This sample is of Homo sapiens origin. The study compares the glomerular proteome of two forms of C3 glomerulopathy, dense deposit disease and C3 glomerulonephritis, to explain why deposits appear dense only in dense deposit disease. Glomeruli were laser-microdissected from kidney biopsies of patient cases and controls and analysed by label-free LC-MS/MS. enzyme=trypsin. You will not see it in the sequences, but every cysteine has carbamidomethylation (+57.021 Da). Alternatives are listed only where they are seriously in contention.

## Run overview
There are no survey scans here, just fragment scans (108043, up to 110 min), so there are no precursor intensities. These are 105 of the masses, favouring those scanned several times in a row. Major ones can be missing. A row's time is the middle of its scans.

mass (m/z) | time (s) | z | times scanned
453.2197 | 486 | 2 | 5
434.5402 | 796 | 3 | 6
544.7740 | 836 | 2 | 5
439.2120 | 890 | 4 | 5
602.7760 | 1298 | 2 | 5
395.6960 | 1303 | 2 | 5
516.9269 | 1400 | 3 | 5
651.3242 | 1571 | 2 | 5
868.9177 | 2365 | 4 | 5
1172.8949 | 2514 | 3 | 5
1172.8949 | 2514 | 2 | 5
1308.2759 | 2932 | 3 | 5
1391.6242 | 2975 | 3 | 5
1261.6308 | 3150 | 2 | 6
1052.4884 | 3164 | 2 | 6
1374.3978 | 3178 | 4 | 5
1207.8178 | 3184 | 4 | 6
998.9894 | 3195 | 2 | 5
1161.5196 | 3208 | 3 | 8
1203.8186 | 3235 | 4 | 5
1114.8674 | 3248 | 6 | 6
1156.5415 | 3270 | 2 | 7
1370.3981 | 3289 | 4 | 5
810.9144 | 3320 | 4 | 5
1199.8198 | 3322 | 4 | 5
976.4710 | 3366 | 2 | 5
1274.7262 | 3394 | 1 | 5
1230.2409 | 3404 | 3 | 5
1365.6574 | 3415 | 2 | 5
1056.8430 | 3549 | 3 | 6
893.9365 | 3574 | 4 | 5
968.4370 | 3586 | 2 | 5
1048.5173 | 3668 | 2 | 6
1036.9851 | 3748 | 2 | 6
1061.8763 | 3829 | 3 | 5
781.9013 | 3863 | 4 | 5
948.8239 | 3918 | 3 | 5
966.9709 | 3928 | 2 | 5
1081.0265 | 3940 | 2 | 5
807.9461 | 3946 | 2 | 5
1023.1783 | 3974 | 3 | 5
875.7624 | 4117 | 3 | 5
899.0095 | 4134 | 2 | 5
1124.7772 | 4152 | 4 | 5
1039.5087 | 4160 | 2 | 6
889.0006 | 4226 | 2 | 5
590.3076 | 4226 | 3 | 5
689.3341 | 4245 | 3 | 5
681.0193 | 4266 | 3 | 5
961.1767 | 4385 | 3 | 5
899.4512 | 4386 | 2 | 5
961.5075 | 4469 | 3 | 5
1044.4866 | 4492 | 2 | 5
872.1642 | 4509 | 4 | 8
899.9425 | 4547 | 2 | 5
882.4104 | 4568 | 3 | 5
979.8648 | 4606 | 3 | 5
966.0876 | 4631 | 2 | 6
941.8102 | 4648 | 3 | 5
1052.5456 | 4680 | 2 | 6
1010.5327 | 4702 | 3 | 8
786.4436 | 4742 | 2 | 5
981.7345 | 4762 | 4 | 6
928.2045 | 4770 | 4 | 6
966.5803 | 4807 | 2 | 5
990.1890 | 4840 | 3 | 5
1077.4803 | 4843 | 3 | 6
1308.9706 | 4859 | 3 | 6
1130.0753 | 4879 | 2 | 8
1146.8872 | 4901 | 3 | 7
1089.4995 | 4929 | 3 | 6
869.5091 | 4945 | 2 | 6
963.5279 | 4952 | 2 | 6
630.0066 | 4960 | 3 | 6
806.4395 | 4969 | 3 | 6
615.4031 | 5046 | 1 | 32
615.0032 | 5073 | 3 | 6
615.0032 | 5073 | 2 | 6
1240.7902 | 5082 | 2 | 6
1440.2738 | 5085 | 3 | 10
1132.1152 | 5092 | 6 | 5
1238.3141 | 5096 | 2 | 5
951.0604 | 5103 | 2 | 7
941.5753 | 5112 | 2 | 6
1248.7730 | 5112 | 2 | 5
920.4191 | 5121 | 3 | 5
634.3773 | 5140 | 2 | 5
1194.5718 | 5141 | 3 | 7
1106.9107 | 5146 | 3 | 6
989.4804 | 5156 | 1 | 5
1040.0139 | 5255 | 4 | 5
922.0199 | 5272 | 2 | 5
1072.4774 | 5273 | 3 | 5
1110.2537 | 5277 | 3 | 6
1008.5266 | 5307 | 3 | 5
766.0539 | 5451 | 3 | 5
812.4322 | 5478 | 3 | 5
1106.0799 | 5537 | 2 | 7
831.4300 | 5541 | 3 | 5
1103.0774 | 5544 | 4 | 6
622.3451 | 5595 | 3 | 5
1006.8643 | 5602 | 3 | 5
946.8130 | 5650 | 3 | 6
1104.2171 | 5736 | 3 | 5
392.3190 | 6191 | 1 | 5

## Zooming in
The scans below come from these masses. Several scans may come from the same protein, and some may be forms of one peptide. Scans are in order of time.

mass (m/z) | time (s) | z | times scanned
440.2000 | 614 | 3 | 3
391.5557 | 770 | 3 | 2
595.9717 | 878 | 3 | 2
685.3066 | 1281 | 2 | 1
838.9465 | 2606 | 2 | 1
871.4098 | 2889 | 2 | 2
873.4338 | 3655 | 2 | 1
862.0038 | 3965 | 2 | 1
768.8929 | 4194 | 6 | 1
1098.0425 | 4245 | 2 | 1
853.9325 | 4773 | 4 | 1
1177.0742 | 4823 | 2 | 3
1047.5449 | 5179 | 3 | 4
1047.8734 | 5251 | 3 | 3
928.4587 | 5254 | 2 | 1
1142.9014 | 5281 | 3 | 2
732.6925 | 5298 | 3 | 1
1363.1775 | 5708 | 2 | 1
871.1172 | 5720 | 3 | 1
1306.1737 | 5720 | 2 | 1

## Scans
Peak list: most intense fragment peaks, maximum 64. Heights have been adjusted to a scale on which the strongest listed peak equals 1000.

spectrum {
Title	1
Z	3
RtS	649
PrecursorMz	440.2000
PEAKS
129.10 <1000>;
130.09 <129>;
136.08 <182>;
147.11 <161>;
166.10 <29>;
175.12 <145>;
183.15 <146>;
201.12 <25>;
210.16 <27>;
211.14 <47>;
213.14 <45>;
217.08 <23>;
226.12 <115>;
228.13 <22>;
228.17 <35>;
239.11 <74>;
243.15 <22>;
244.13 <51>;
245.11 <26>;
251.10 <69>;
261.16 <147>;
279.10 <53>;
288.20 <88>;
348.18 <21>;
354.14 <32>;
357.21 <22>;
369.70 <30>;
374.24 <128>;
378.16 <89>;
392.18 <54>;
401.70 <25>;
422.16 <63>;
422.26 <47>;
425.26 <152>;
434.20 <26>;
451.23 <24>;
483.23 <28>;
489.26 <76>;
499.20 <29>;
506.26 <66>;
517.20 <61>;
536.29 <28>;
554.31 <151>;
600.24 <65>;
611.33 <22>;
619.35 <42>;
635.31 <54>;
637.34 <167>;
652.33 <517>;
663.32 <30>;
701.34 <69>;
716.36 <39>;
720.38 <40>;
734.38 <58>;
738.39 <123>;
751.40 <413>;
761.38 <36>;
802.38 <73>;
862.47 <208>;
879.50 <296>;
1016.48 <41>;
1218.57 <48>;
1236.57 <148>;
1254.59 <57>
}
Best match: HTN[Deamidated]YTM[Oxidation]EHIR 99%
Protein: Alpha-actinin-4 (ACTN4, O43707) (or a close relative)
Identified fragments: 136.08 -> Y immonium, 175.12 -> y1, 213.14 -> y3²⁺, 239.11 -> b2, 288.20 -> y2, 354.14 -> b3, 369.70 -> y6-CH4SO²⁺, 401.70 -> y6²⁺, 425.26 -> y3, 434.20 -> parent-H2O³⁺, 451.23 -> y7-CH4SO²⁺, 483.23 -> y7²⁺, 499.20 -> b4-H2O, 517.20 -> b4, 536.29 -> y4-H2O, 554.31 -> y4, 600.24 -> b5-H2O, 637.34 -> y5-CH4SO, 701.34 -> y5, 738.39 -> y6-CH4SO, 802.38 -> y6, 1016.48 -> y8-CH4SO

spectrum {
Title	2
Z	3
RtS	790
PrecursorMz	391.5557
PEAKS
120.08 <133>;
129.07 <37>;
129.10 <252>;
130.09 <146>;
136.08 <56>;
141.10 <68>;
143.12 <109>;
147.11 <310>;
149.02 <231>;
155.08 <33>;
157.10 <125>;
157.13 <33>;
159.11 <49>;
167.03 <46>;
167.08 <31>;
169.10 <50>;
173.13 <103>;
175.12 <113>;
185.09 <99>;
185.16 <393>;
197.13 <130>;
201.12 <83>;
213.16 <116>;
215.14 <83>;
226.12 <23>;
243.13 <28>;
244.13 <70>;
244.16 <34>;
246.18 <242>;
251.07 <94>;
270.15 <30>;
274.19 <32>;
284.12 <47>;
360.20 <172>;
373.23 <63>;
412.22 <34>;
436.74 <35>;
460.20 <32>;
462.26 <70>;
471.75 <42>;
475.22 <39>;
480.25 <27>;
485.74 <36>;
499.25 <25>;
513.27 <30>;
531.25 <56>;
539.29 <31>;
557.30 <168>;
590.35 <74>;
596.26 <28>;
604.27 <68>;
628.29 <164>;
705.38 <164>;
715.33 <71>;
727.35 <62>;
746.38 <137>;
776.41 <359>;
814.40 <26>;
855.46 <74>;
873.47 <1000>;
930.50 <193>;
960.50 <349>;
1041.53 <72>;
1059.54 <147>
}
Best match: VLSPADKTN[Deamidated]VK 98%
Protein: Hemoglobin subunit alpha (HBA1, P69905) (or a close relative)
Identified fragments: 129.10 -> y1-H2O, 130.09 -> y1-NH3, 141.10 -> PA-CO internal, 147.11 -> y1, 157.10 -> SP-CO internal, 167.08 -> SP-H2O internal, 169.10 -> PA internal, 173.13 -> LS-CO internal, 185.09 -> SP internal, 185.16 -> a2, 201.12 -> LS internal, 213.16 -> b2, 244.13 -> DK internal, 246.18 -> y2, 284.12 -> PAD internal, 412.22 -> PADK internal, 460.20 -> DKTN[Deamidated] internal, 462.26 -> y4, 471.75 -> y9-H2O²⁺, 513.27 -> PADKT internal, 590.35 -> y5, 628.29 -> PADKTN[Deamidated] internal, 705.38 -> y6, 776.41 -> y7, 855.46 -> y8-H2O, 873.47 -> y8, 960.50 -> y9

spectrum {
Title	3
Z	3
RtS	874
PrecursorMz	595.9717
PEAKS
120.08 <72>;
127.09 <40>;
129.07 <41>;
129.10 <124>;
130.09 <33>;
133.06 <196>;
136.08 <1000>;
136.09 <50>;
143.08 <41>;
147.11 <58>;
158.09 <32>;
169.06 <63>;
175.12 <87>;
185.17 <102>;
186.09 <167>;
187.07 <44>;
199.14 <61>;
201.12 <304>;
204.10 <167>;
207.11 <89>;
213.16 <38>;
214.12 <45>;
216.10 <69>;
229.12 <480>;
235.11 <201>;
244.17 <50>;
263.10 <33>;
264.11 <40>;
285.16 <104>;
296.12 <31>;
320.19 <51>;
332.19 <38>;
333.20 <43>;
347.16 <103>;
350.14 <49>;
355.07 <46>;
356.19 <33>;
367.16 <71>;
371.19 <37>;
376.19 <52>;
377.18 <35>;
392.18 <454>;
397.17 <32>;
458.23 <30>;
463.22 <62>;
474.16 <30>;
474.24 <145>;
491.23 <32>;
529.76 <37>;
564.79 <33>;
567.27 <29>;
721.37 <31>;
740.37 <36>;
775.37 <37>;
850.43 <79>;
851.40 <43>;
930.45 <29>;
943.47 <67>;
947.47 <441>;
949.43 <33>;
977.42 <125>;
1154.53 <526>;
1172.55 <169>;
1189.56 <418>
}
Best match: GQVAAAAAAQPPASHGPER 90%
Protein: BAG family molecular chaperone regulator 3 (BAG3, O95817)
Identified fragments: 158.09 -> a2, 169.06 -> b2-NH3, 175.12 -> y1, 186.09 -> b2, 285.16 -> b3, 356.19 -> b4, 377.18 -> y7²⁺, 458.23 -> y4, 474.24 -> y9²⁺, 529.76 -> y10-NH3²⁺, 564.79 -> y11-H2O²⁺, 850.43 -> y8, 930.45 -> y9-NH3, 947.47 -> y9

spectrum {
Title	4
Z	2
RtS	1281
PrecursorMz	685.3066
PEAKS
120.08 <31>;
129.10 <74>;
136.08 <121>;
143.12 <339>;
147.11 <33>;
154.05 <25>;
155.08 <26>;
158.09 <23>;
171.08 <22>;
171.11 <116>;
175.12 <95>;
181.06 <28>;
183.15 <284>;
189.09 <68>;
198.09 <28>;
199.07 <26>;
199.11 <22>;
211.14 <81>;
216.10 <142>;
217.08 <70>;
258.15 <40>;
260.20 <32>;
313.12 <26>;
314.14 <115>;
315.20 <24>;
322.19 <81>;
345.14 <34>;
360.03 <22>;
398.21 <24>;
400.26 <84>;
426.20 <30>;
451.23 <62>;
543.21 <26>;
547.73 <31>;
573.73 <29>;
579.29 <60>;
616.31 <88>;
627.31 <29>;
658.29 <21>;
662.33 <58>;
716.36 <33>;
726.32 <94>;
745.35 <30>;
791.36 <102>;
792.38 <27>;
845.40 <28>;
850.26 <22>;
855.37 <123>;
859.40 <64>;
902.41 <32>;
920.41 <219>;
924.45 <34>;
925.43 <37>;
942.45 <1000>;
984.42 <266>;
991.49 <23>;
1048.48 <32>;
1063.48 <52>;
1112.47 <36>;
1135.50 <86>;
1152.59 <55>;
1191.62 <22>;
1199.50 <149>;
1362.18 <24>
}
Best match: GISQEQ[Deamidated]M[Oxidation]QEFR 99%
Protein: Alpha-actinin-4 (ACTN4, O43707)
Identified fragments: 120.08 -> F immonium, 143.12 -> a2, 158.09 -> y1-NH3, 171.11 -> b2, 175.12 -> y1, 258.15 -> b3, 322.19 -> y2, 345.14 -> SQE internal, 451.23 -> y3, 547.73 -> y8-H2O²⁺, 579.29 -> y4, 662.33 -> y5-CH4SO, 726.32 -> y5, 791.36 -> y6-CH4SO, 855.37 -> y6, 920.41 -> y7-CH4SO, 984.42 -> y7, 1048.48 -> y8-CH4SO, 1112.47 -> y8, 1135.50 -> y9-CH4SO, 1199.50 -> y9

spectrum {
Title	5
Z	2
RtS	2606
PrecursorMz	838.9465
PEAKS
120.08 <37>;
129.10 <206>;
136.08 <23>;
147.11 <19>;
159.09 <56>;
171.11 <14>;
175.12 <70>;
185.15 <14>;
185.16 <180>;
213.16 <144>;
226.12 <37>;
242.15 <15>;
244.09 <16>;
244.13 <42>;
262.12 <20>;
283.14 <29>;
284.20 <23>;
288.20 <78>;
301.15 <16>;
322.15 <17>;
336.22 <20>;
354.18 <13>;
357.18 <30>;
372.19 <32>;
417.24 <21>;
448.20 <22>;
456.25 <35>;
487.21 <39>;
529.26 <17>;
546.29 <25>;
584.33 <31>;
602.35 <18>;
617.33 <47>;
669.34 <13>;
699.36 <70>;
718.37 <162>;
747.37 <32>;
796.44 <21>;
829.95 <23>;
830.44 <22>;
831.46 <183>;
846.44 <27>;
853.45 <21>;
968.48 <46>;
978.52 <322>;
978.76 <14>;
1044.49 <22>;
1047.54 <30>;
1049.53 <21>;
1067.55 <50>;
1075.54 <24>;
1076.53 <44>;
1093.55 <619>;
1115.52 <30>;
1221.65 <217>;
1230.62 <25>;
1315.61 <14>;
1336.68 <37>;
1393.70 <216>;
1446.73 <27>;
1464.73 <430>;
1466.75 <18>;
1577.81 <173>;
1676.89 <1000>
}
Best match: VLAGDKN[Deamidated]FITAEELR 99%
Protein: Alpha-actinin-4 (ACTN4, O43707)
Identified fragments: 120.08 -> F immonium, 175.12 -> y1, 185.16 -> a2, 213.16 -> b2, 242.15 -> LAG internal, 244.09 -> AGD internal, 244.13 -> DK internal, 284.20 -> b3, 288.20 -> y2, 301.15 -> GDK internal, 357.18 -> LAGD internal, 372.19 -> AGDK internal, 417.24 -> y3, 456.25 -> b5, 529.26 -> y4-NH3, 546.29 -> y4, 584.33 -> b6, 617.33 -> y5, 699.36 -> b7, 718.37 -> y6, 829.95 -> parent-H2O²⁺, 830.44 -> parent-NH3²⁺, 831.46 -> y7, 846.44 -> b8, 978.52 -> y8, 1075.54 -> y9-H2O, 1076.53 -> y9-NH3, 1093.55 -> y9, 1221.65 -> y10, 1336.68 -> y11, 1393.70 -> y12, 1446.73 -> y13-H2O, 1464.73 -> y13, 1577.81 -> y14, 1676.89 -> parent

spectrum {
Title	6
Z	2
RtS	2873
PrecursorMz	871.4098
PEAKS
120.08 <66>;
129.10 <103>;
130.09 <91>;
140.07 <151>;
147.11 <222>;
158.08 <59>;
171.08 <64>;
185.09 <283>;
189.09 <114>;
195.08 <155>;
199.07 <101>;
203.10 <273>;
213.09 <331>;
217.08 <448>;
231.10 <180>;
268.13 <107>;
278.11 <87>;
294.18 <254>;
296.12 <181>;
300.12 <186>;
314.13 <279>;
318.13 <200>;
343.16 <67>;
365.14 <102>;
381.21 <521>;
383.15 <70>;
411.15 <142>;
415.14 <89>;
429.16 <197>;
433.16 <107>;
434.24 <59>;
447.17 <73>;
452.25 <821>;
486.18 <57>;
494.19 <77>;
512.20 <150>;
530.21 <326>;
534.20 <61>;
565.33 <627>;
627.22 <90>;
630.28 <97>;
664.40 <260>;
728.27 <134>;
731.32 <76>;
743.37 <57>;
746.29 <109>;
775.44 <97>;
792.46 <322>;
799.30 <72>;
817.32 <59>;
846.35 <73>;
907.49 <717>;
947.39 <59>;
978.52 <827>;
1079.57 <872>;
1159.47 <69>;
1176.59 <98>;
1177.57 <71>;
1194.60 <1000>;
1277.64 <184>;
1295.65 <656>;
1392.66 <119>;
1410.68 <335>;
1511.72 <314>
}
Best match: ETTDTDTADQVIASFK 99%
Protein: Alpha-actinin-4 (ACTN4, O43707)
Identified fragments: 120.08 -> F immonium, 129.10 -> y1-H2O, 130.09 -> y1-NH3, 147.11 -> y1, 189.09 -> TD-CO internal, 199.07 -> TD-H2O internal, 203.10 -> a2, 213.09 -> b2-H2O, 217.08 -> TD internal, 231.10 -> b2, 294.18 -> y2, 300.12 -> TTD-H2O internal, 314.13 -> b3-H2O, 318.13 -> TTD internal, 343.16 -> DQV internal, 381.21 -> y3, 429.16 -> b4-H2O, 433.16 -> TDTD internal, 434.24 -> y4-H2O, 447.17 -> b4, 452.25 -> y4, 530.21 -> b5-H2O, 565.33 -> y5, 664.40 -> y6, 746.29 -> b7-H2O, 775.44 -> y7-NH3, 792.46 -> y7, 817.32 -> b8-H2O, 907.49 -> y8, 978.52 -> y9, 1079.57 -> y10, 1159.47 -> b11-H2O, 1176.59 -> y11-H2O, 1177.57 -> y11-NH3, 1194.60 -> y11, 1277.64 -> y12-H2O, 1295.65 -> y12, 1392.66 -> y13-H2O, 1410.68 -> y13, 1511.72 -> y14

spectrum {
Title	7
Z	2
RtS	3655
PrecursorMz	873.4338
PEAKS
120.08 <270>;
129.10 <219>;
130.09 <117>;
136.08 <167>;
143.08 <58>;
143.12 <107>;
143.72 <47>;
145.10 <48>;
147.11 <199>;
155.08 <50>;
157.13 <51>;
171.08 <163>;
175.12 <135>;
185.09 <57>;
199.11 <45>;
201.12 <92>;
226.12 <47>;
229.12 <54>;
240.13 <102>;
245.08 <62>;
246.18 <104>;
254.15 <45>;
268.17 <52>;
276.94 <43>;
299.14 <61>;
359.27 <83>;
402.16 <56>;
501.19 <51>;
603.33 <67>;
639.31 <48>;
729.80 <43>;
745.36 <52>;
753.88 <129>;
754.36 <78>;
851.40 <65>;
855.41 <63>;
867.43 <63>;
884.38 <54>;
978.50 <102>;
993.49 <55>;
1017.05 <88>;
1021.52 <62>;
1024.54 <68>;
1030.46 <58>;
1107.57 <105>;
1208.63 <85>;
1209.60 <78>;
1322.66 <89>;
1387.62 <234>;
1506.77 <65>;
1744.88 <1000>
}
Best match: [Gln->pyro-Glu]-QKPSNTEDFIEDIVK 99%
Protein: ATP-dependent DNA helicase Q1 (RECQL, P46063)
Identified fragments: 120.08 -> F immonium, 129.10 -> y1-H2O, 130.09 -> y1-NH3, 147.11 -> y1, 240.13 -> b2, 246.18 -> y2, 299.14 -> PSN internal, 359.27 -> y3, 603.33 -> y5, 639.31 -> b6, 745.36 -> y13-NH3²⁺, 753.88 -> y13²⁺, 978.50 -> y8, 1030.46 -> b9, 1107.57 -> y9, 1208.63 -> y10, 1322.66 -> y11, 1387.62 -> b12, 1506.77 -> y13

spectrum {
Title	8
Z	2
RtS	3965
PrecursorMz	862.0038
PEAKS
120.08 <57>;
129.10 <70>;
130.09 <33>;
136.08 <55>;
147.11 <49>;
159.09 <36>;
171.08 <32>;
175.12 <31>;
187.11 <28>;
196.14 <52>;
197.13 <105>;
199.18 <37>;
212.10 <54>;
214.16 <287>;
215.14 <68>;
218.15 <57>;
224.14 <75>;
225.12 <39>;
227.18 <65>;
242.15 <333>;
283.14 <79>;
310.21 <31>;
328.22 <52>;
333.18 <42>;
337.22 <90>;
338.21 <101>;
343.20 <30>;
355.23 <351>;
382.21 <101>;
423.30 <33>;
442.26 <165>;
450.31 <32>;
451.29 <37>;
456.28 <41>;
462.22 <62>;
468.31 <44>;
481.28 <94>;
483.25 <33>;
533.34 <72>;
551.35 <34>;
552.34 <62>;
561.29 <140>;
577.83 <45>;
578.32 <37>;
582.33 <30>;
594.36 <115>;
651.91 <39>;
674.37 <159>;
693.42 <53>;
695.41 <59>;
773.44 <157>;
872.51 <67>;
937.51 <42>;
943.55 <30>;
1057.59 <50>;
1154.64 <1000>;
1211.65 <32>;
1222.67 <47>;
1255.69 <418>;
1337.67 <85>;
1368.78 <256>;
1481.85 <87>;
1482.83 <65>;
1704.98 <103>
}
Best match: QLLLTPNAVVIVEDAK 99%
Protein: Unconventional myosin-Ic (MYO1C, O00159)
Identified fragments: 129.10 -> y1-H2O, 130.09 -> y1-NH3, 147.11 -> y1, 197.13 -> LT-H2O internal, 199.18 -> LL-CO internal, 212.10 -> PN internal, 214.16 -> a2, 215.14 -> LT internal, 218.15 -> y2, 224.14 -> b2-H2O, 225.12 -> b2-NH3, 227.18 -> LL internal, 242.15 -> b2, 283.14 -> PNA internal, 310.21 -> LLT-H2O internal, 328.22 -> LLT internal, 333.18 -> y3, 337.22 -> b3-H2O, 338.21 -> b3-NH3, 355.23 -> b3, 382.21 -> PNAV internal, 450.31 -> b4-H2O, 451.29 -> b4-NH3, 462.22 -> y4, 468.31 -> b4, 481.28 -> PNAVV internal, 551.35 -> b5-H2O, 552.34 -> b5-NH3, 561.29 -> y5, 577.83 -> y11²⁺, 594.36 -> PNAVVI internal, 674.37 -> y6, 773.44 -> y7, 872.51 -> y8, 943.55 -> y9, 1057.59 -> y10, 1154.64 -> y11, 1255.69 -> y12, 1368.78 -> y13, 1481.85 -> y14

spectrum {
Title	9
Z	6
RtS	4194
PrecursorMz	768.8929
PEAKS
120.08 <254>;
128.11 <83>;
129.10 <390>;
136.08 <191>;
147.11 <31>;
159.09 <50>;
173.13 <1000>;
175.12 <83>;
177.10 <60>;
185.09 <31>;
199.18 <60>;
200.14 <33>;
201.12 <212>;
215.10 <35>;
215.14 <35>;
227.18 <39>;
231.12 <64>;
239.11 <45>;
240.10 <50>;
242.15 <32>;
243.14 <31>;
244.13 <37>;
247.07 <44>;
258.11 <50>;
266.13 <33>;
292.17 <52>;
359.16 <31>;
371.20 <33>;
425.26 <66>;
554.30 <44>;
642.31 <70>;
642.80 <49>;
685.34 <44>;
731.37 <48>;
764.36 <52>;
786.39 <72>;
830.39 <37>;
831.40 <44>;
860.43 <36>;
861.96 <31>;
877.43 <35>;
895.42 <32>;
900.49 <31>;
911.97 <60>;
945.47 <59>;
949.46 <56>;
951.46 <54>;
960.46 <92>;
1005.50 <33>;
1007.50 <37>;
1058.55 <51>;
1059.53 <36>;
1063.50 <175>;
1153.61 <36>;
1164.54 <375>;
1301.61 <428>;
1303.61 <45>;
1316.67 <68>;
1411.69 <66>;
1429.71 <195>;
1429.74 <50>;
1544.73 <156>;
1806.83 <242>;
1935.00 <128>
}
Relative to scan 1, the neutral mass is about 3289.74 Da heavier. Shared peaks include that scan's y1, y3 and y4.
Best match: SIVDYKPNLDLLEQQHQLIQEALIFDN[Deamidated]KHTNYTMEHIR 85% or something else 15%
Protein: Alpha-actinin-4 (ACTN4, O43707)
Identified fragments: 120.08 -> F immonium, 136.08 -> Y immonium, 173.13 -> a2, 175.12 -> y1, 199.18 -> LL-CO internal, 201.12 -> b2, 215.10 -> VD internal, 215.14 -> LE-CO internal, 227.18 -> LL internal, 239.11 -> HT internal, 240.10 -> EQ-H2O internal, 242.15 -> QL internal, 243.14 -> LE internal, 244.13 -> N[Deamidated]K internal, 258.11 -> EQ internal, 266.13 -> QH internal, 292.17 -> YK internal, 359.16 -> DN[Deamidated]K internal, 371.20 -> LEQ internal, 425.26 -> y3, 554.30 -> y4, 642.31 -> y10-H2O²⁺, 642.80 -> y10-NH3²⁺, 685.34 -> y5, 764.36 -> y12-NH3²⁺, 786.39 -> y6, 830.39 -> y13²⁺, 895.42 -> y14-NH3²⁺, 949.46 -> y7, 951.46 -> y15-H2O²⁺, 960.46 -> y15²⁺, 1059.53 -> b18-NH3²⁺, 1063.50 -> y8, 1164.54 -> y9, 1301.61 -> y10, 1411.69 -> y11-H2O, 1429.71 -> y11, 1544.73 -> y12, 1806.83 -> y14

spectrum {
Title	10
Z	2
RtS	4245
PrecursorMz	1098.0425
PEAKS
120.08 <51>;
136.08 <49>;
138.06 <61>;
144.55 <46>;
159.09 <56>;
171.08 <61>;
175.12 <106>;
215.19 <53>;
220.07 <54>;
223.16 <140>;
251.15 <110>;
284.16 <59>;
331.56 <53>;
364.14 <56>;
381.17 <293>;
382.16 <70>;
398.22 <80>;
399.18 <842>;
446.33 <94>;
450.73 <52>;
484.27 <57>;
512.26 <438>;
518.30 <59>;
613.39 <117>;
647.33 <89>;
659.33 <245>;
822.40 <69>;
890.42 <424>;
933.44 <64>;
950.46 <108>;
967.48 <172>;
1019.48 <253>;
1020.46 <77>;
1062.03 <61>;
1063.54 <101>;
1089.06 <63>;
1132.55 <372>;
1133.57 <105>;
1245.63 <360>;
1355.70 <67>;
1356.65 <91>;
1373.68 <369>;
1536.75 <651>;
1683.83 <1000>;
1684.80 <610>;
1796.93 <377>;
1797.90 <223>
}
Best match: NFHIFYQLLEGGEEETLR 99%
Protein: Unconventional myosin-Ic (MYO1C, O00159)
Identified fragments: 120.08 -> F immonium, 136.08 -> Y immonium, 175.12 -> y1, 223.16 -> HI-CO internal, 251.15 -> HI internal, 381.17 -> b3-H2O, 382.16 -> b3-NH3, 398.22 -> FHI internal, 399.18 -> b3, 484.27 -> a4, 512.26 -> b4, 518.30 -> y4, 647.33 -> y5, 659.33 -> b5, 822.40 -> b6, 890.42 -> y8, 933.44 -> b7-NH3, 950.46 -> b7, 967.48 -> y16²⁺, 1019.48 -> y9, 1063.54 -> b8, 1089.06 -> parent-H2O²⁺, 1132.55 -> y10, 1245.63 -> y11, 1355.70 -> y12-H2O, 1356.65 -> y12-NH3, 1373.68 -> y12, 1536.75 -> y13, 1683.83 -> y14, 1796.93 -> y15

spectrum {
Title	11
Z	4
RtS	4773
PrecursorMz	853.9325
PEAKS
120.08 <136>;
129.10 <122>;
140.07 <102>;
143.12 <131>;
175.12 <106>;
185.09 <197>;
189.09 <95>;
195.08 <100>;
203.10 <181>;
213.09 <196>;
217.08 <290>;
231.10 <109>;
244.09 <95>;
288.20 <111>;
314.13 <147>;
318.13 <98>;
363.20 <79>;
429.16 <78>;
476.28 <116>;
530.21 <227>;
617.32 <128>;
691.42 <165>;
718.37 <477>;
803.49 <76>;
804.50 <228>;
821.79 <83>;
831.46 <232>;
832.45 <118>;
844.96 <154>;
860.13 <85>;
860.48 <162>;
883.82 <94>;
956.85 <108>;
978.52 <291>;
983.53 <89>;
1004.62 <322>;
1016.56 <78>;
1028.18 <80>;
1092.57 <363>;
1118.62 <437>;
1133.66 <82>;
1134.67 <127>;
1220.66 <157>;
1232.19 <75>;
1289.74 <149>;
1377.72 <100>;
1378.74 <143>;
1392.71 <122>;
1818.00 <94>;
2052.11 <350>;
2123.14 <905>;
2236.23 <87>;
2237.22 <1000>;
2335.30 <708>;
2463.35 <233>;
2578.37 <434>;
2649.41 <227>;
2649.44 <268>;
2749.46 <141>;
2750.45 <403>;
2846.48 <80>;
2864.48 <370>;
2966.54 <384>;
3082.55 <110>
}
Relative to scan 6, the neutral mass is about 1670.90 Da heavier. Recurring here: scan 6's b2. Shifted by that mass: scan 6's y1 to 1818.00 (y16 here), y3 to 2052.11 (y18 here), y4 to 2123.14 (y19 here), y5 to 2236.23 (y20 here), y6 to 2335.30 (y21 here).
Best match: ETTDTDTADQVIASFK[Methyl]VLAGDKNFITAEELR 80% or something else 20%
Protein: Alpha-actinin-4 (ACTN4, O43707), if the peptide is right
Identified fragments: 120.08 -> F immonium, 175.12 -> y1, 189.09 -> TD-CO internal, 203.10 -> a2, 213.09 -> b2-H2O, 217.08 -> TD internal, 231.10 -> b2, 244.09 -> DQ internal, 288.20 -> y2, 314.13 -> b3-H2O, 318.13 -> TTD internal, 429.16 -> b4-H2O, 530.21 -> b5-H2O, 617.32 -> y5, 718.37 -> y6, 821.79 -> y22³⁺, 831.46 -> y7, 860.13 -> y23³⁺, 883.82 -> y24³⁺, 978.52 -> y8, 1092.57 -> y9, 1118.62 -> y20²⁺, 1220.66 -> y10, 1232.19 -> y22²⁺, 1392.71 -> y12, 1818.00 -> y16, 2052.11 -> y18, 2123.14 -> y19, 2236.23 -> y20, 2335.30 -> y21, 2463.35 -> y22, 2578.37 -> y23, 2649.44 -> y24, 2750.45 -> y25, 2966.54 -> y27

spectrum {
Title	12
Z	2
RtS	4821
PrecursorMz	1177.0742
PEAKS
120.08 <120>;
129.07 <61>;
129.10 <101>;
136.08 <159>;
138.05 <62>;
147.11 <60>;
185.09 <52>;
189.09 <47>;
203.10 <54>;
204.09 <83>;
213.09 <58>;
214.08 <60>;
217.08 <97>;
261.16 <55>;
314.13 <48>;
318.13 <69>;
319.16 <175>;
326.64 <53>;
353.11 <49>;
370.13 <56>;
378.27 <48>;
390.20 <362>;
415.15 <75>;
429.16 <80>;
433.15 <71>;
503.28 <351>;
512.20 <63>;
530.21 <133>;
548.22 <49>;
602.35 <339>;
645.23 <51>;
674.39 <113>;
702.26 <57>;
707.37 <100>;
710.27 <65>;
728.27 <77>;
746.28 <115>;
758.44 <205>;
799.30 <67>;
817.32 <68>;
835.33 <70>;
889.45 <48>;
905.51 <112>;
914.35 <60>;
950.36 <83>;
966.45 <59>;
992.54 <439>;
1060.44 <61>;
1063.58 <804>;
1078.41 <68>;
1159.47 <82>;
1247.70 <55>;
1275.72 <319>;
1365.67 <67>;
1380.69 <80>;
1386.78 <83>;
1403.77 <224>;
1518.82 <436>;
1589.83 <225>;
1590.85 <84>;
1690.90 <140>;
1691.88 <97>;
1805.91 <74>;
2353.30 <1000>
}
Compared with scan 6, this peptide measures about 611.33 Da heavier. Shared peaks include scan 6's y1. Shifted by that mass: scan 6's y2 to 905.51 (y8 here), y3 to 992.54 (y9 here), y4 to 1063.58 (y10 here), y6 to 1275.72 (y12 here), y7 to 1403.77 (y13 here).
Best match: ETTDTDTADQVIASFK[Formyl]VLAGDK 90%
Protein: Alpha-actinin-4 (ACTN4, O43707)
Identified fragments: 120.08 -> F immonium, 129.07 -> AG internal, 129.10 -> y1-H2O, 147.11 -> y1, 189.09 -> TD-CO internal, 203.10 -> a2, 213.09 -> b2-H2O, 217.08 -> TD internal, 314.13 -> b3-H2O, 318.13 -> TTD internal, 319.16 -> y3, 390.20 -> y4, 429.16 -> b4-H2O, 503.28 -> y5, 530.21 -> b5-H2O, 548.22 -> b5, 602.35 -> y6, 645.23 -> b6-H2O, 746.28 -> b7-H2O, 758.44 -> y7, 817.32 -> b8-H2O, 835.33 -> b8, 905.51 -> y8, 950.36 -> b9, 992.54 -> y9, 1063.58 -> y10, 1078.41 -> b10, 1159.47 -> b11-H2O, 1275.72 -> y12, 1386.78 -> y13-NH3, 1403.77 -> y13, 1518.82 -> y14, 1589.83 -> y15, 1690.90 -> y16, 1805.91 -> y17

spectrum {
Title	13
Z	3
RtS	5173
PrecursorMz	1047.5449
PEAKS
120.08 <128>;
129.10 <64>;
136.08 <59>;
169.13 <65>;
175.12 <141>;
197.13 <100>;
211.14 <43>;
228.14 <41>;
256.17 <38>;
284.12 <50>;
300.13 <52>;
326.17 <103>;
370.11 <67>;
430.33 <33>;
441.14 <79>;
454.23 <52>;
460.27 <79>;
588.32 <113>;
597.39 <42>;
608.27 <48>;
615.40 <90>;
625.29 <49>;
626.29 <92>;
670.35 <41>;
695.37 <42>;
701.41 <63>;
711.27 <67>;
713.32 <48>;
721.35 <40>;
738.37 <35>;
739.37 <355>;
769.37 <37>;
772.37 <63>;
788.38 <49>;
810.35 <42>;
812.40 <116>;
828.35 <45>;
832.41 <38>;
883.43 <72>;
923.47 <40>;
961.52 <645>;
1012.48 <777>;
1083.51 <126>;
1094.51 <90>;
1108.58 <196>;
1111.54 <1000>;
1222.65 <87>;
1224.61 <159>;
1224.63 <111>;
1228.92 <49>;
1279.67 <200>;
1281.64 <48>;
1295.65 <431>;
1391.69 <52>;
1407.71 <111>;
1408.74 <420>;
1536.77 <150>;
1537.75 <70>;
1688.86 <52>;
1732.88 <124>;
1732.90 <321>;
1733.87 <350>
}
Best match: SVHPYEVAEVIALPVEQGNFPYLQWVR 99%
Protein: Protein CutA (CUTA, O60888)
Identified fragments: 120.08 -> F immonium, 136.08 -> Y immonium, 169.13 -> PV-CO internal, 175.12 -> y1, 197.13 -> PV internal, 211.14 -> LP internal, 300.13 -> QGN internal, 326.17 -> PVE internal, 460.27 -> y3, 588.32 -> y4, 701.41 -> y5, 713.32 -> b6, 812.40 -> b7, 883.43 -> b8, 923.47 -> y15²⁺, 961.52 -> y7, 1012.48 -> b9, 1108.58 -> y8, 1111.54 -> b10, 1222.65 -> y9, 1224.63 -> b11, 1279.67 -> y10, 1295.65 -> b12, 1407.71 -> y11, 1408.74 -> b13, 1536.77 -> y12, 1732.88 -> y14

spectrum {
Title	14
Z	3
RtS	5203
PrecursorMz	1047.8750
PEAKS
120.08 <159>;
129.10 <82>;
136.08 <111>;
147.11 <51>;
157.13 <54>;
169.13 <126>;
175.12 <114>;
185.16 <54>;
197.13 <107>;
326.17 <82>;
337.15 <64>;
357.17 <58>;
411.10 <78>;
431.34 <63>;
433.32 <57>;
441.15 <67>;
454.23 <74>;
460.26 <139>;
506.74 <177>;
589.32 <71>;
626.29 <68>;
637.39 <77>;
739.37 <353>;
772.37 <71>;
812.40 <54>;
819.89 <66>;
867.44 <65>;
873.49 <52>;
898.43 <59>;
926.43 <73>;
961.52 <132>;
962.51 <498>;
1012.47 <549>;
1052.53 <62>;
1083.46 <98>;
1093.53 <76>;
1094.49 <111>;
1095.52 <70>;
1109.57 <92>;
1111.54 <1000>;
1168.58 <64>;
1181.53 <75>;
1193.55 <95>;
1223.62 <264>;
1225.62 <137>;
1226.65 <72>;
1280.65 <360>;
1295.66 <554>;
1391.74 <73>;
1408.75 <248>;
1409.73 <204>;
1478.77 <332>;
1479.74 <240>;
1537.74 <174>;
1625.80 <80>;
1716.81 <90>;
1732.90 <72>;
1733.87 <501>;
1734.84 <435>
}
Relative to scan 13, this peptide measures about 0.99 Da heavier. Shared peaks include scan 13's b7, b9, b10, b12, b13, y1 and y3. Moved by the same mass: scan 13's y4 to 589.32, y7 to 962.51, y8 to 1109.57, y9 to 1223.62, y10 to 1280.65.
Best match: SVHPYEVAEVIALPVEQGNFPYLQ[Deamidated]WVR 98%
Protein: Protein CutA (CUTA, O60888)
Identified fragments: 120.08 -> F immonium, 136.08 -> Y immonium, 169.13 -> PV-CO internal, 175.12 -> y1, 197.13 -> PV internal, 326.17 -> PVE internal, 357.17 -> b6²⁺, 454.23 -> PVEQ internal, 460.26 -> y3, 506.74 -> b9²⁺, 589.32 -> y4, 812.40 -> b7, 867.44 -> y14²⁺, 962.51 -> y7, 1012.47 -> b9, 1093.53 -> b10-H2O, 1109.57 -> y8, 1111.54 -> b10, 1223.62 -> y9, 1280.65 -> y10, 1295.66 -> b12, 1408.75 -> b13, 1409.73 -> y24²⁺, 1537.74 -> y12, 1716.81 -> y14-NH3, 1733.87 -> y14

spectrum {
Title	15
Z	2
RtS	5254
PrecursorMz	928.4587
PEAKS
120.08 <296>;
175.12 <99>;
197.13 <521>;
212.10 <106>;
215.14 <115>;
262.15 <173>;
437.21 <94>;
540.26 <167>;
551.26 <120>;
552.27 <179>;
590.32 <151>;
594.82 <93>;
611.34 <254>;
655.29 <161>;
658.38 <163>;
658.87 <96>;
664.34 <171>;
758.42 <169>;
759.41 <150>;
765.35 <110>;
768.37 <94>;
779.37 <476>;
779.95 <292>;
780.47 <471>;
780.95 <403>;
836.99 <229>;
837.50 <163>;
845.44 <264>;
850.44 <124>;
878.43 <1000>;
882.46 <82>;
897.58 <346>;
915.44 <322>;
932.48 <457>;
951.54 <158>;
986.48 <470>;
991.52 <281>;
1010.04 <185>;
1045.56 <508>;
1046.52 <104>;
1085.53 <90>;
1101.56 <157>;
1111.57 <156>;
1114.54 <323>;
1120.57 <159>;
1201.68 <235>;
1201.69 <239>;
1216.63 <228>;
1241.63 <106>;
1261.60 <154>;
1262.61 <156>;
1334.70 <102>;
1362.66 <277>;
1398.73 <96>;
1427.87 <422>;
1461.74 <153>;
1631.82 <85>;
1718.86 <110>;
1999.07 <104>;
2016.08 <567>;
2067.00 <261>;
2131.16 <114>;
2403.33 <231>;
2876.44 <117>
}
Best match: HSGLVTFQAFIDFMSR 99%
Protein: Alpha-actinin-4 (ACTN4, O43707)
Identified fragments: 120.08 -> F immonium, 175.12 -> y1, 262.15 -> y2, 540.26 -> y4, 655.29 -> y5, 768.37 -> y6, 915.44 -> y7, 986.48 -> y8, 1114.54 -> y9, 1261.60 -> y10, 1362.66 -> y11, 1461.74 -> y12, 1631.82 -> y14, 1718.86 -> y15

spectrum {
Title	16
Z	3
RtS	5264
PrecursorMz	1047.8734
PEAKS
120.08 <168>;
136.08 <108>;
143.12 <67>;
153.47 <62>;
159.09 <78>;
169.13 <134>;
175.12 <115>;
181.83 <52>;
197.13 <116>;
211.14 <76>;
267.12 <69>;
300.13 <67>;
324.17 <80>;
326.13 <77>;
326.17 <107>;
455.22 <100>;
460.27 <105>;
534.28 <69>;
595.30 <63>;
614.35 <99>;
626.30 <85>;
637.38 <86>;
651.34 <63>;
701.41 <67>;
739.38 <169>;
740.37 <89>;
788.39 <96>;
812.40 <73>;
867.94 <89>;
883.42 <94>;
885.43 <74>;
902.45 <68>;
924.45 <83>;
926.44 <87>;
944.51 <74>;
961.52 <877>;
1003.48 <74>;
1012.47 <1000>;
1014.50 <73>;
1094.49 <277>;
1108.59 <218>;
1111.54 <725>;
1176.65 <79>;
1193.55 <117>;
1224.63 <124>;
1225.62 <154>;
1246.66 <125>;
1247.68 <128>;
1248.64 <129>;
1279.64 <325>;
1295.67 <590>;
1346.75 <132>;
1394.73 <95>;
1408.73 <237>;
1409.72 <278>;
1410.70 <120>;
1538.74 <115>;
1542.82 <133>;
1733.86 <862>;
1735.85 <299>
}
Best match: SVHPYEVAEVIALPVEQ[Deamidated]GNFPYLQWVR 40% or something else 60%
Protein: Protein CutA (CUTA, O60888), if the peptide is right
Identified fragments: 120.08 -> F immonium, 136.08 -> Y immonium, 159.09 -> W immonium, 169.13 -> PV-CO internal, 175.12 -> y1, 197.13 -> PV internal, 211.14 -> LP internal, 324.17 -> b3, 460.27 -> y3, 701.41 -> y5, 812.40 -> b7, 883.42 -> b8, 944.51 -> y7-NH3, 961.52 -> y7, 1012.47 -> b9, 1108.59 -> y8, 1111.54 -> b10, 1224.63 -> b11, 1279.64 -> y10, 1295.67 -> b12, 1408.73 -> b13, 1409.72 -> y24²⁺, 1733.86 -> y14

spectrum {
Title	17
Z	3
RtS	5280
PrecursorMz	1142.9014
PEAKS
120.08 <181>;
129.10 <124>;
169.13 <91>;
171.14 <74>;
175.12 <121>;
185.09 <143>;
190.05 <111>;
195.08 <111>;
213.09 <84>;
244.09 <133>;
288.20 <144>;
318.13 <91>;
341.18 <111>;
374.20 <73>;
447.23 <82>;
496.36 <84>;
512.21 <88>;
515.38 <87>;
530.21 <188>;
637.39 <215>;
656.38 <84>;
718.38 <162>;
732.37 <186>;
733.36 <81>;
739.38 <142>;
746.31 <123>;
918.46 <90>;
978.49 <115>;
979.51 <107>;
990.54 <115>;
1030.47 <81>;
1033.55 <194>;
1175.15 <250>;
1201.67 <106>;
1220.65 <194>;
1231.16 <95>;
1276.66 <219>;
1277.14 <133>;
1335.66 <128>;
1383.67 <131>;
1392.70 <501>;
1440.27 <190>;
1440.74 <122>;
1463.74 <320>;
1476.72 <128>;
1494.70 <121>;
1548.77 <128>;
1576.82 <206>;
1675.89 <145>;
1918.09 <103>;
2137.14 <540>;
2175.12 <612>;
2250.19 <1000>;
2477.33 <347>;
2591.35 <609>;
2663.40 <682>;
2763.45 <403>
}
Relative to scan 12, the neutral mass is about 1073.55 Da heavier. Shifted by that mass: that scan's y1 to 1220.65 (y10 here), y3 to 1392.70 (y12 here), y4 to 1463.74 (y13 here), y5 to 1576.82 (y14 here), y6 to 1675.89 (y15 here).
Best match: ETTDTDTADQVIASFK[Formyl]VLAGDKNFITAEELR 70% or ETTDTDTADQVIAS[Formyl]FKVLAGDKNFITAEELR 15%
Protein: Alpha-actinin-4 (ACTN4, O43707)
Identified fragments (top candidate): 120.08 -> F immonium, 175.12 -> y1, 213.09 -> b2-H2O, 244.09 -> DQ internal, 288.20 -> y2, 318.13 -> TTD internal, 530.21 -> b5-H2O, 718.38 -> y6, 732.37 -> y13²⁺, 1033.55 -> y18²⁺, 1175.15 -> y21²⁺, 1220.65 -> y10, 1392.70 -> y12, 1440.27 -> y26²⁺, 1463.74 -> y13, 1576.82 -> y14, 1675.89 -> y15, 2137.14 -> y19, 2250.19 -> y20, 2477.33 -> y22, 2663.40 -> y24

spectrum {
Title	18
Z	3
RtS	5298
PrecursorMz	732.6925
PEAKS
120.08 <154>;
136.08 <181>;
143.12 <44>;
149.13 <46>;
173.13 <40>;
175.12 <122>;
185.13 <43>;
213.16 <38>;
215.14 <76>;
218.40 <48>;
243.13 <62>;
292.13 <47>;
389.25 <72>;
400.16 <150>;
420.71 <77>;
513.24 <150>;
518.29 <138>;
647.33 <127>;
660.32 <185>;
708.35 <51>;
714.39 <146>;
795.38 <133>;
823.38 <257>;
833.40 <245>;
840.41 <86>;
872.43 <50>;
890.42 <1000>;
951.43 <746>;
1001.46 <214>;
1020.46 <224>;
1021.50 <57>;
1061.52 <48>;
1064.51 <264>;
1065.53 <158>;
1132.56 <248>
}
Compared with scan 10, this peptide measures about 0.99 Da heavier. Recurring here: that scan's y1, y4, y5, y8 and y10. Moved by the same mass: scan 10's b3 to 400.16, b4 to 513.24, b5 to 660.32, b6 to 823.38, b7 to 951.43.
Best match: N[Deamidated]FHIFYQLLEGGEEETLR 95%
Protein: Unconventional myosin-Ic (MYO1C, O00159)
Identified fragments: 120.08 -> F immonium, 136.08 -> Y immonium, 175.12 -> y1, 215.14 -> TL internal, 243.13 -> LE internal, 292.13 -> YQ internal, 389.25 -> y3, 400.16 -> b3, 513.24 -> b4, 518.29 -> y4, 647.33 -> y5, 660.32 -> b5, 795.38 -> a6, 823.38 -> b6, 833.40 -> y7, 890.42 -> y8, 951.43 -> b7, 1001.46 -> y9-H2O, 1064.51 -> b8, 1132.56 -> y10

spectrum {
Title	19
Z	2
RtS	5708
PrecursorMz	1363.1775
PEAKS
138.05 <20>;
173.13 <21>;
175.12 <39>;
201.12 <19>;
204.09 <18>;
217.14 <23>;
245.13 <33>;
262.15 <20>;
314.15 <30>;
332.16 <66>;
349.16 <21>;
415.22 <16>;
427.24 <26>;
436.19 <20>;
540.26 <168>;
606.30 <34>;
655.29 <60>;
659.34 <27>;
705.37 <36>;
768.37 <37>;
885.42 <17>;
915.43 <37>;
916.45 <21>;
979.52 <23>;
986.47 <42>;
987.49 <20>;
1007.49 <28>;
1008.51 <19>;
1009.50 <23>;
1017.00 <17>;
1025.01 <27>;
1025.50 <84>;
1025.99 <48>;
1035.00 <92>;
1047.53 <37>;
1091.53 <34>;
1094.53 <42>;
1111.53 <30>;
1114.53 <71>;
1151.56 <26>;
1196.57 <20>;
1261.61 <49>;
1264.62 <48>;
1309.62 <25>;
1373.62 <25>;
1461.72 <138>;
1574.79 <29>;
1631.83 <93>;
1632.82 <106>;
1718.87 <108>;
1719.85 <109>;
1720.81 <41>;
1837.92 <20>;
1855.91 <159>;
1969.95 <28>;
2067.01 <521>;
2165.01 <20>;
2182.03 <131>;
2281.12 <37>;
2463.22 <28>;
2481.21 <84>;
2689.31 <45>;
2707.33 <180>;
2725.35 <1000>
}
Compared with scan 15, this peptide measures about 869.44 Da heavier. Recurring here: scan 15's y6, y7, y8, y9, y10, y12, y14 and y15.
Best match: IMSLVDPNHSGLVTFQAFIDFMSR 99%
Protein: Alpha-actinin-4 (ACTN4, O43707)
Identified fragments: 173.13 -> SL-CO internal, 175.12 -> y1, 201.12 -> SL internal, 217.14 -> a2, 245.13 -> b2, 262.15 -> y2, 314.15 -> b3-H2O, 332.16 -> b3, 349.16 -> PNH internal, 415.22 -> SLVD internal, 427.24 -> b4-H2O, 436.19 -> PNHS internal, 540.26 -> y4, 606.30 -> PNHSGL internal, 655.29 -> y5, 659.34 -> b6, 768.37 -> y6, 915.43 -> y7, 979.52 -> b18²⁺, 986.47 -> y8, 1007.49 -> b9, 1025.01 -> y18-H2O²⁺, 1025.50 -> y18-NH3²⁺, 1091.53 -> y19²⁺, 1094.53 -> b10, 1114.53 -> y9, 1151.56 -> b11, 1261.61 -> y10, 1264.62 -> b12, 1461.72 -> y12, 1574.79 -> y13, 1631.83 -> y14, 1718.87 -> y15, 1837.92 -> y16-H2O, 1855.91 -> y16, 1969.95 -> y17, 2067.01 -> y18, 2165.01 -> y19-NH3, 2182.03 -> y19, 2281.12 -> y20, 2463.22 -> y22-H2O, 2481.21 -> y22, 2725.35 -> parent

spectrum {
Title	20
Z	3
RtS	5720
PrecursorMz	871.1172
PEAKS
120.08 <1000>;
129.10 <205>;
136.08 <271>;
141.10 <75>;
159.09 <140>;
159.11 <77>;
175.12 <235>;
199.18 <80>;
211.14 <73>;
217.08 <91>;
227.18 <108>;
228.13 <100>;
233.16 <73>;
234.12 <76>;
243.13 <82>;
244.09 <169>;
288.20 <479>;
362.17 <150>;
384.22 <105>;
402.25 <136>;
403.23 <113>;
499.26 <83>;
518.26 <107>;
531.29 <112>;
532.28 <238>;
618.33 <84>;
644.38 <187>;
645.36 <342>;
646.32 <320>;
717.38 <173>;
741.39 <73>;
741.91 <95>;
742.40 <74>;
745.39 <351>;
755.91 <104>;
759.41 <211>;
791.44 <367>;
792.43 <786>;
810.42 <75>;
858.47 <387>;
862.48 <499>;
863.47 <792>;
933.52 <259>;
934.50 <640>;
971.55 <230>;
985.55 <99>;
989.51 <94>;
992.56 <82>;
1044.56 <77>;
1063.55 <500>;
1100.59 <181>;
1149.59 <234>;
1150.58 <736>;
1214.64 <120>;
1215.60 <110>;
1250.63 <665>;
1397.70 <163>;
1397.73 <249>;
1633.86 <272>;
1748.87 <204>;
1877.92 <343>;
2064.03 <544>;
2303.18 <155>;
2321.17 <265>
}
Best match: VGVQDFVLLENFTSEAAFIENLR 99%
Protein: Unconventional myosin-Ic (MYO1C, O00159)
Identified fragments: 120.08 -> F immonium, 129.10 -> a2, 175.12 -> y1, 199.18 -> LL-CO internal, 217.08 -> SE internal, 227.18 -> LL internal, 228.13 -> VQ internal, 243.13 -> LE internal, 244.09 -> QD internal, 288.20 -> y2, 362.17 -> DFV internal, 384.22 -> b4, 402.25 -> y3, 403.23 -> AAFI internal, 499.26 -> b5, 531.29 -> y4, 644.38 -> y5, 646.32 -> b6, 745.39 -> b7, 791.44 -> y6, 858.47 -> b8, 862.48 -> y7, 933.52 -> y8, 971.55 -> b9, 1044.56 -> y9-H2O, 1100.59 -> b10, 1149.59 -> y10, 1214.64 -> b11, 1250.63 -> y11, 1397.70 -> y12, 2064.03 -> b19-NH3

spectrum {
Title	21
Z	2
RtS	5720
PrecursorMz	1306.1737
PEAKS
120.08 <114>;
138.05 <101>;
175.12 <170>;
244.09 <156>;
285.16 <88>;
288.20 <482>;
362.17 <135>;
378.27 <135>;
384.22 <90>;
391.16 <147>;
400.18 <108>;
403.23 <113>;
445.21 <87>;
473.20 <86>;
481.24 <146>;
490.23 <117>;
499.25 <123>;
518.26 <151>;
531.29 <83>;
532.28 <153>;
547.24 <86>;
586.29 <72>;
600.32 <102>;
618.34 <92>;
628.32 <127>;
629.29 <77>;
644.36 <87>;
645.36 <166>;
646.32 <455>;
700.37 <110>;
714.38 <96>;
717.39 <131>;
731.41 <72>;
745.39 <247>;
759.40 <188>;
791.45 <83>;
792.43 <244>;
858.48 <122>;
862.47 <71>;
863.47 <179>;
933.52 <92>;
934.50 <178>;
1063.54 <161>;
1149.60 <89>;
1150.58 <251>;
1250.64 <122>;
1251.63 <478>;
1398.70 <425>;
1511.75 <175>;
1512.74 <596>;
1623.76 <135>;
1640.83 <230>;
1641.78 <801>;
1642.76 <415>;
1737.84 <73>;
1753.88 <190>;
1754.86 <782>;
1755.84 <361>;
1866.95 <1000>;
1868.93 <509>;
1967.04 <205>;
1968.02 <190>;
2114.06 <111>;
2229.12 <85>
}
Same neutral mass as scan 20, in a different charge state and at about the same time. Recurring here: scan 20's y2, y4, y5, y6, y7, y8, y10 and y11.
Best match: VGVQDFVLLENFTSEAAFIENLR 99%
Protein: Unconventional myosin-Ic (MYO1C, O00159)
Identified fragments: 120.08 -> F immonium, 175.12 -> y1, 285.16 -> GVQ internal, 288.20 -> y2, 362.17 -> DFV internal, 384.22 -> b4, 391.16 -> QDF internal, 400.18 -> GVQD internal, 403.23 -> AAFI internal, 481.24 -> b5-H2O, 490.23 -> VQDF internal, 499.25 -> b5, 531.29 -> y4, 628.32 -> b6-H2O, 629.29 -> b6-NH3, 644.36 -> y5, 646.32 -> b6, 717.39 -> a7, 745.39 -> b7, 791.45 -> y6, 858.48 -> b8, 862.47 -> y7, 933.52 -> y8, 1149.60 -> y10, 1250.64 -> y11, 1511.75 -> y13, 1623.76 -> y14-NH3, 1753.88 -> y15, 1866.95 -> y16

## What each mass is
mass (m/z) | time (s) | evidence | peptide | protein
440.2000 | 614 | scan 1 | HTN[Deamidated]YTM[Oxidation]EHIR | ACTN4 (or a close relative)
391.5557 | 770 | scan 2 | VLSPADKTN[Deamidated]VK | HBA1 (or a close relative)
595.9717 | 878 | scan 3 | GQVAAAAAAQPPASHGPER | BAG3
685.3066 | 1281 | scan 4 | GISQEQ[Deamidated]M[Oxidation]QEFR | ACTN4
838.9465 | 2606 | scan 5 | VLAGDKN[Deamidated]FITAEELR | ACTN4
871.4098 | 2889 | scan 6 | ETTDTDTADQVIASFK | ACTN4
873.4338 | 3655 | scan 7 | [Gln->pyro-Glu]-QKPSNTEDFIEDIVK | RECQL
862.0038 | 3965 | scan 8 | QLLLTPNAVVIVEDAK | MYO1C
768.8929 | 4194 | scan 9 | SIVDYKPNLDLLEQQHQLIQEALIFDN[Deamidated]KHTNYTMEHIR | ACTN4
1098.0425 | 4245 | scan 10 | NFHIFYQLLEGGEEETLR | MYO1C
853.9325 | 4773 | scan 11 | ETTDTDTADQVIASFK[Methyl]VLAGDKNFITAEELR (uncertain) | ACTN4, if the peptide is right
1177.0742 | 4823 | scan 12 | ETTDTDTADQVIASFK[Formyl]VLAGDK | ACTN4
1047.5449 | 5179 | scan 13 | SVHPYEVAEVIALPVEQGNFPYLQWVR | CUTA
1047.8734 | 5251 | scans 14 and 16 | SVHPYEVAEVIALPVEQGNFPYLQ[Deamidated]WVR | CUTA
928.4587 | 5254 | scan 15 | HSGLVTFQAFIDFMSR | ACTN4
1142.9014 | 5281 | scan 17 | ETTDTDTADQVIASFK[Formyl]VLAGDKNFITAEELR (site uncertain) | ACTN4
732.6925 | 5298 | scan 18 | N[Deamidated]FHIFYQLLEGGEEETLR | MYO1C
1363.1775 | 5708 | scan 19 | IMSLVDPNHSGLVTFQAFIDFMSR | ACTN4
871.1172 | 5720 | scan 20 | VGVQDFVLLENFTSEAAFIENLR | MYO1C
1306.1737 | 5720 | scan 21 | VGVQDFVLLENFTSEAAFIENLR | MYO1C

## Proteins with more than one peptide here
- Scans 1, 4, 5, 6, 9, 12, 15, 17 and 19: 9 peptides of Alpha-actinin-4 (ACTN4, O43707). These scans cover residues 696-733, 761-771 and 814-868 of its 911 residues. 1 of the peptides could also come from a close relative. Scan 11 may belong here too.
- Scans 8, 10, 18, 20 and 21: 3 peptides of Unconventional myosin-Ic (MYO1C, O00159). These scans cover residues 46-68, 236-253 and 939-954 of its 1063 residues.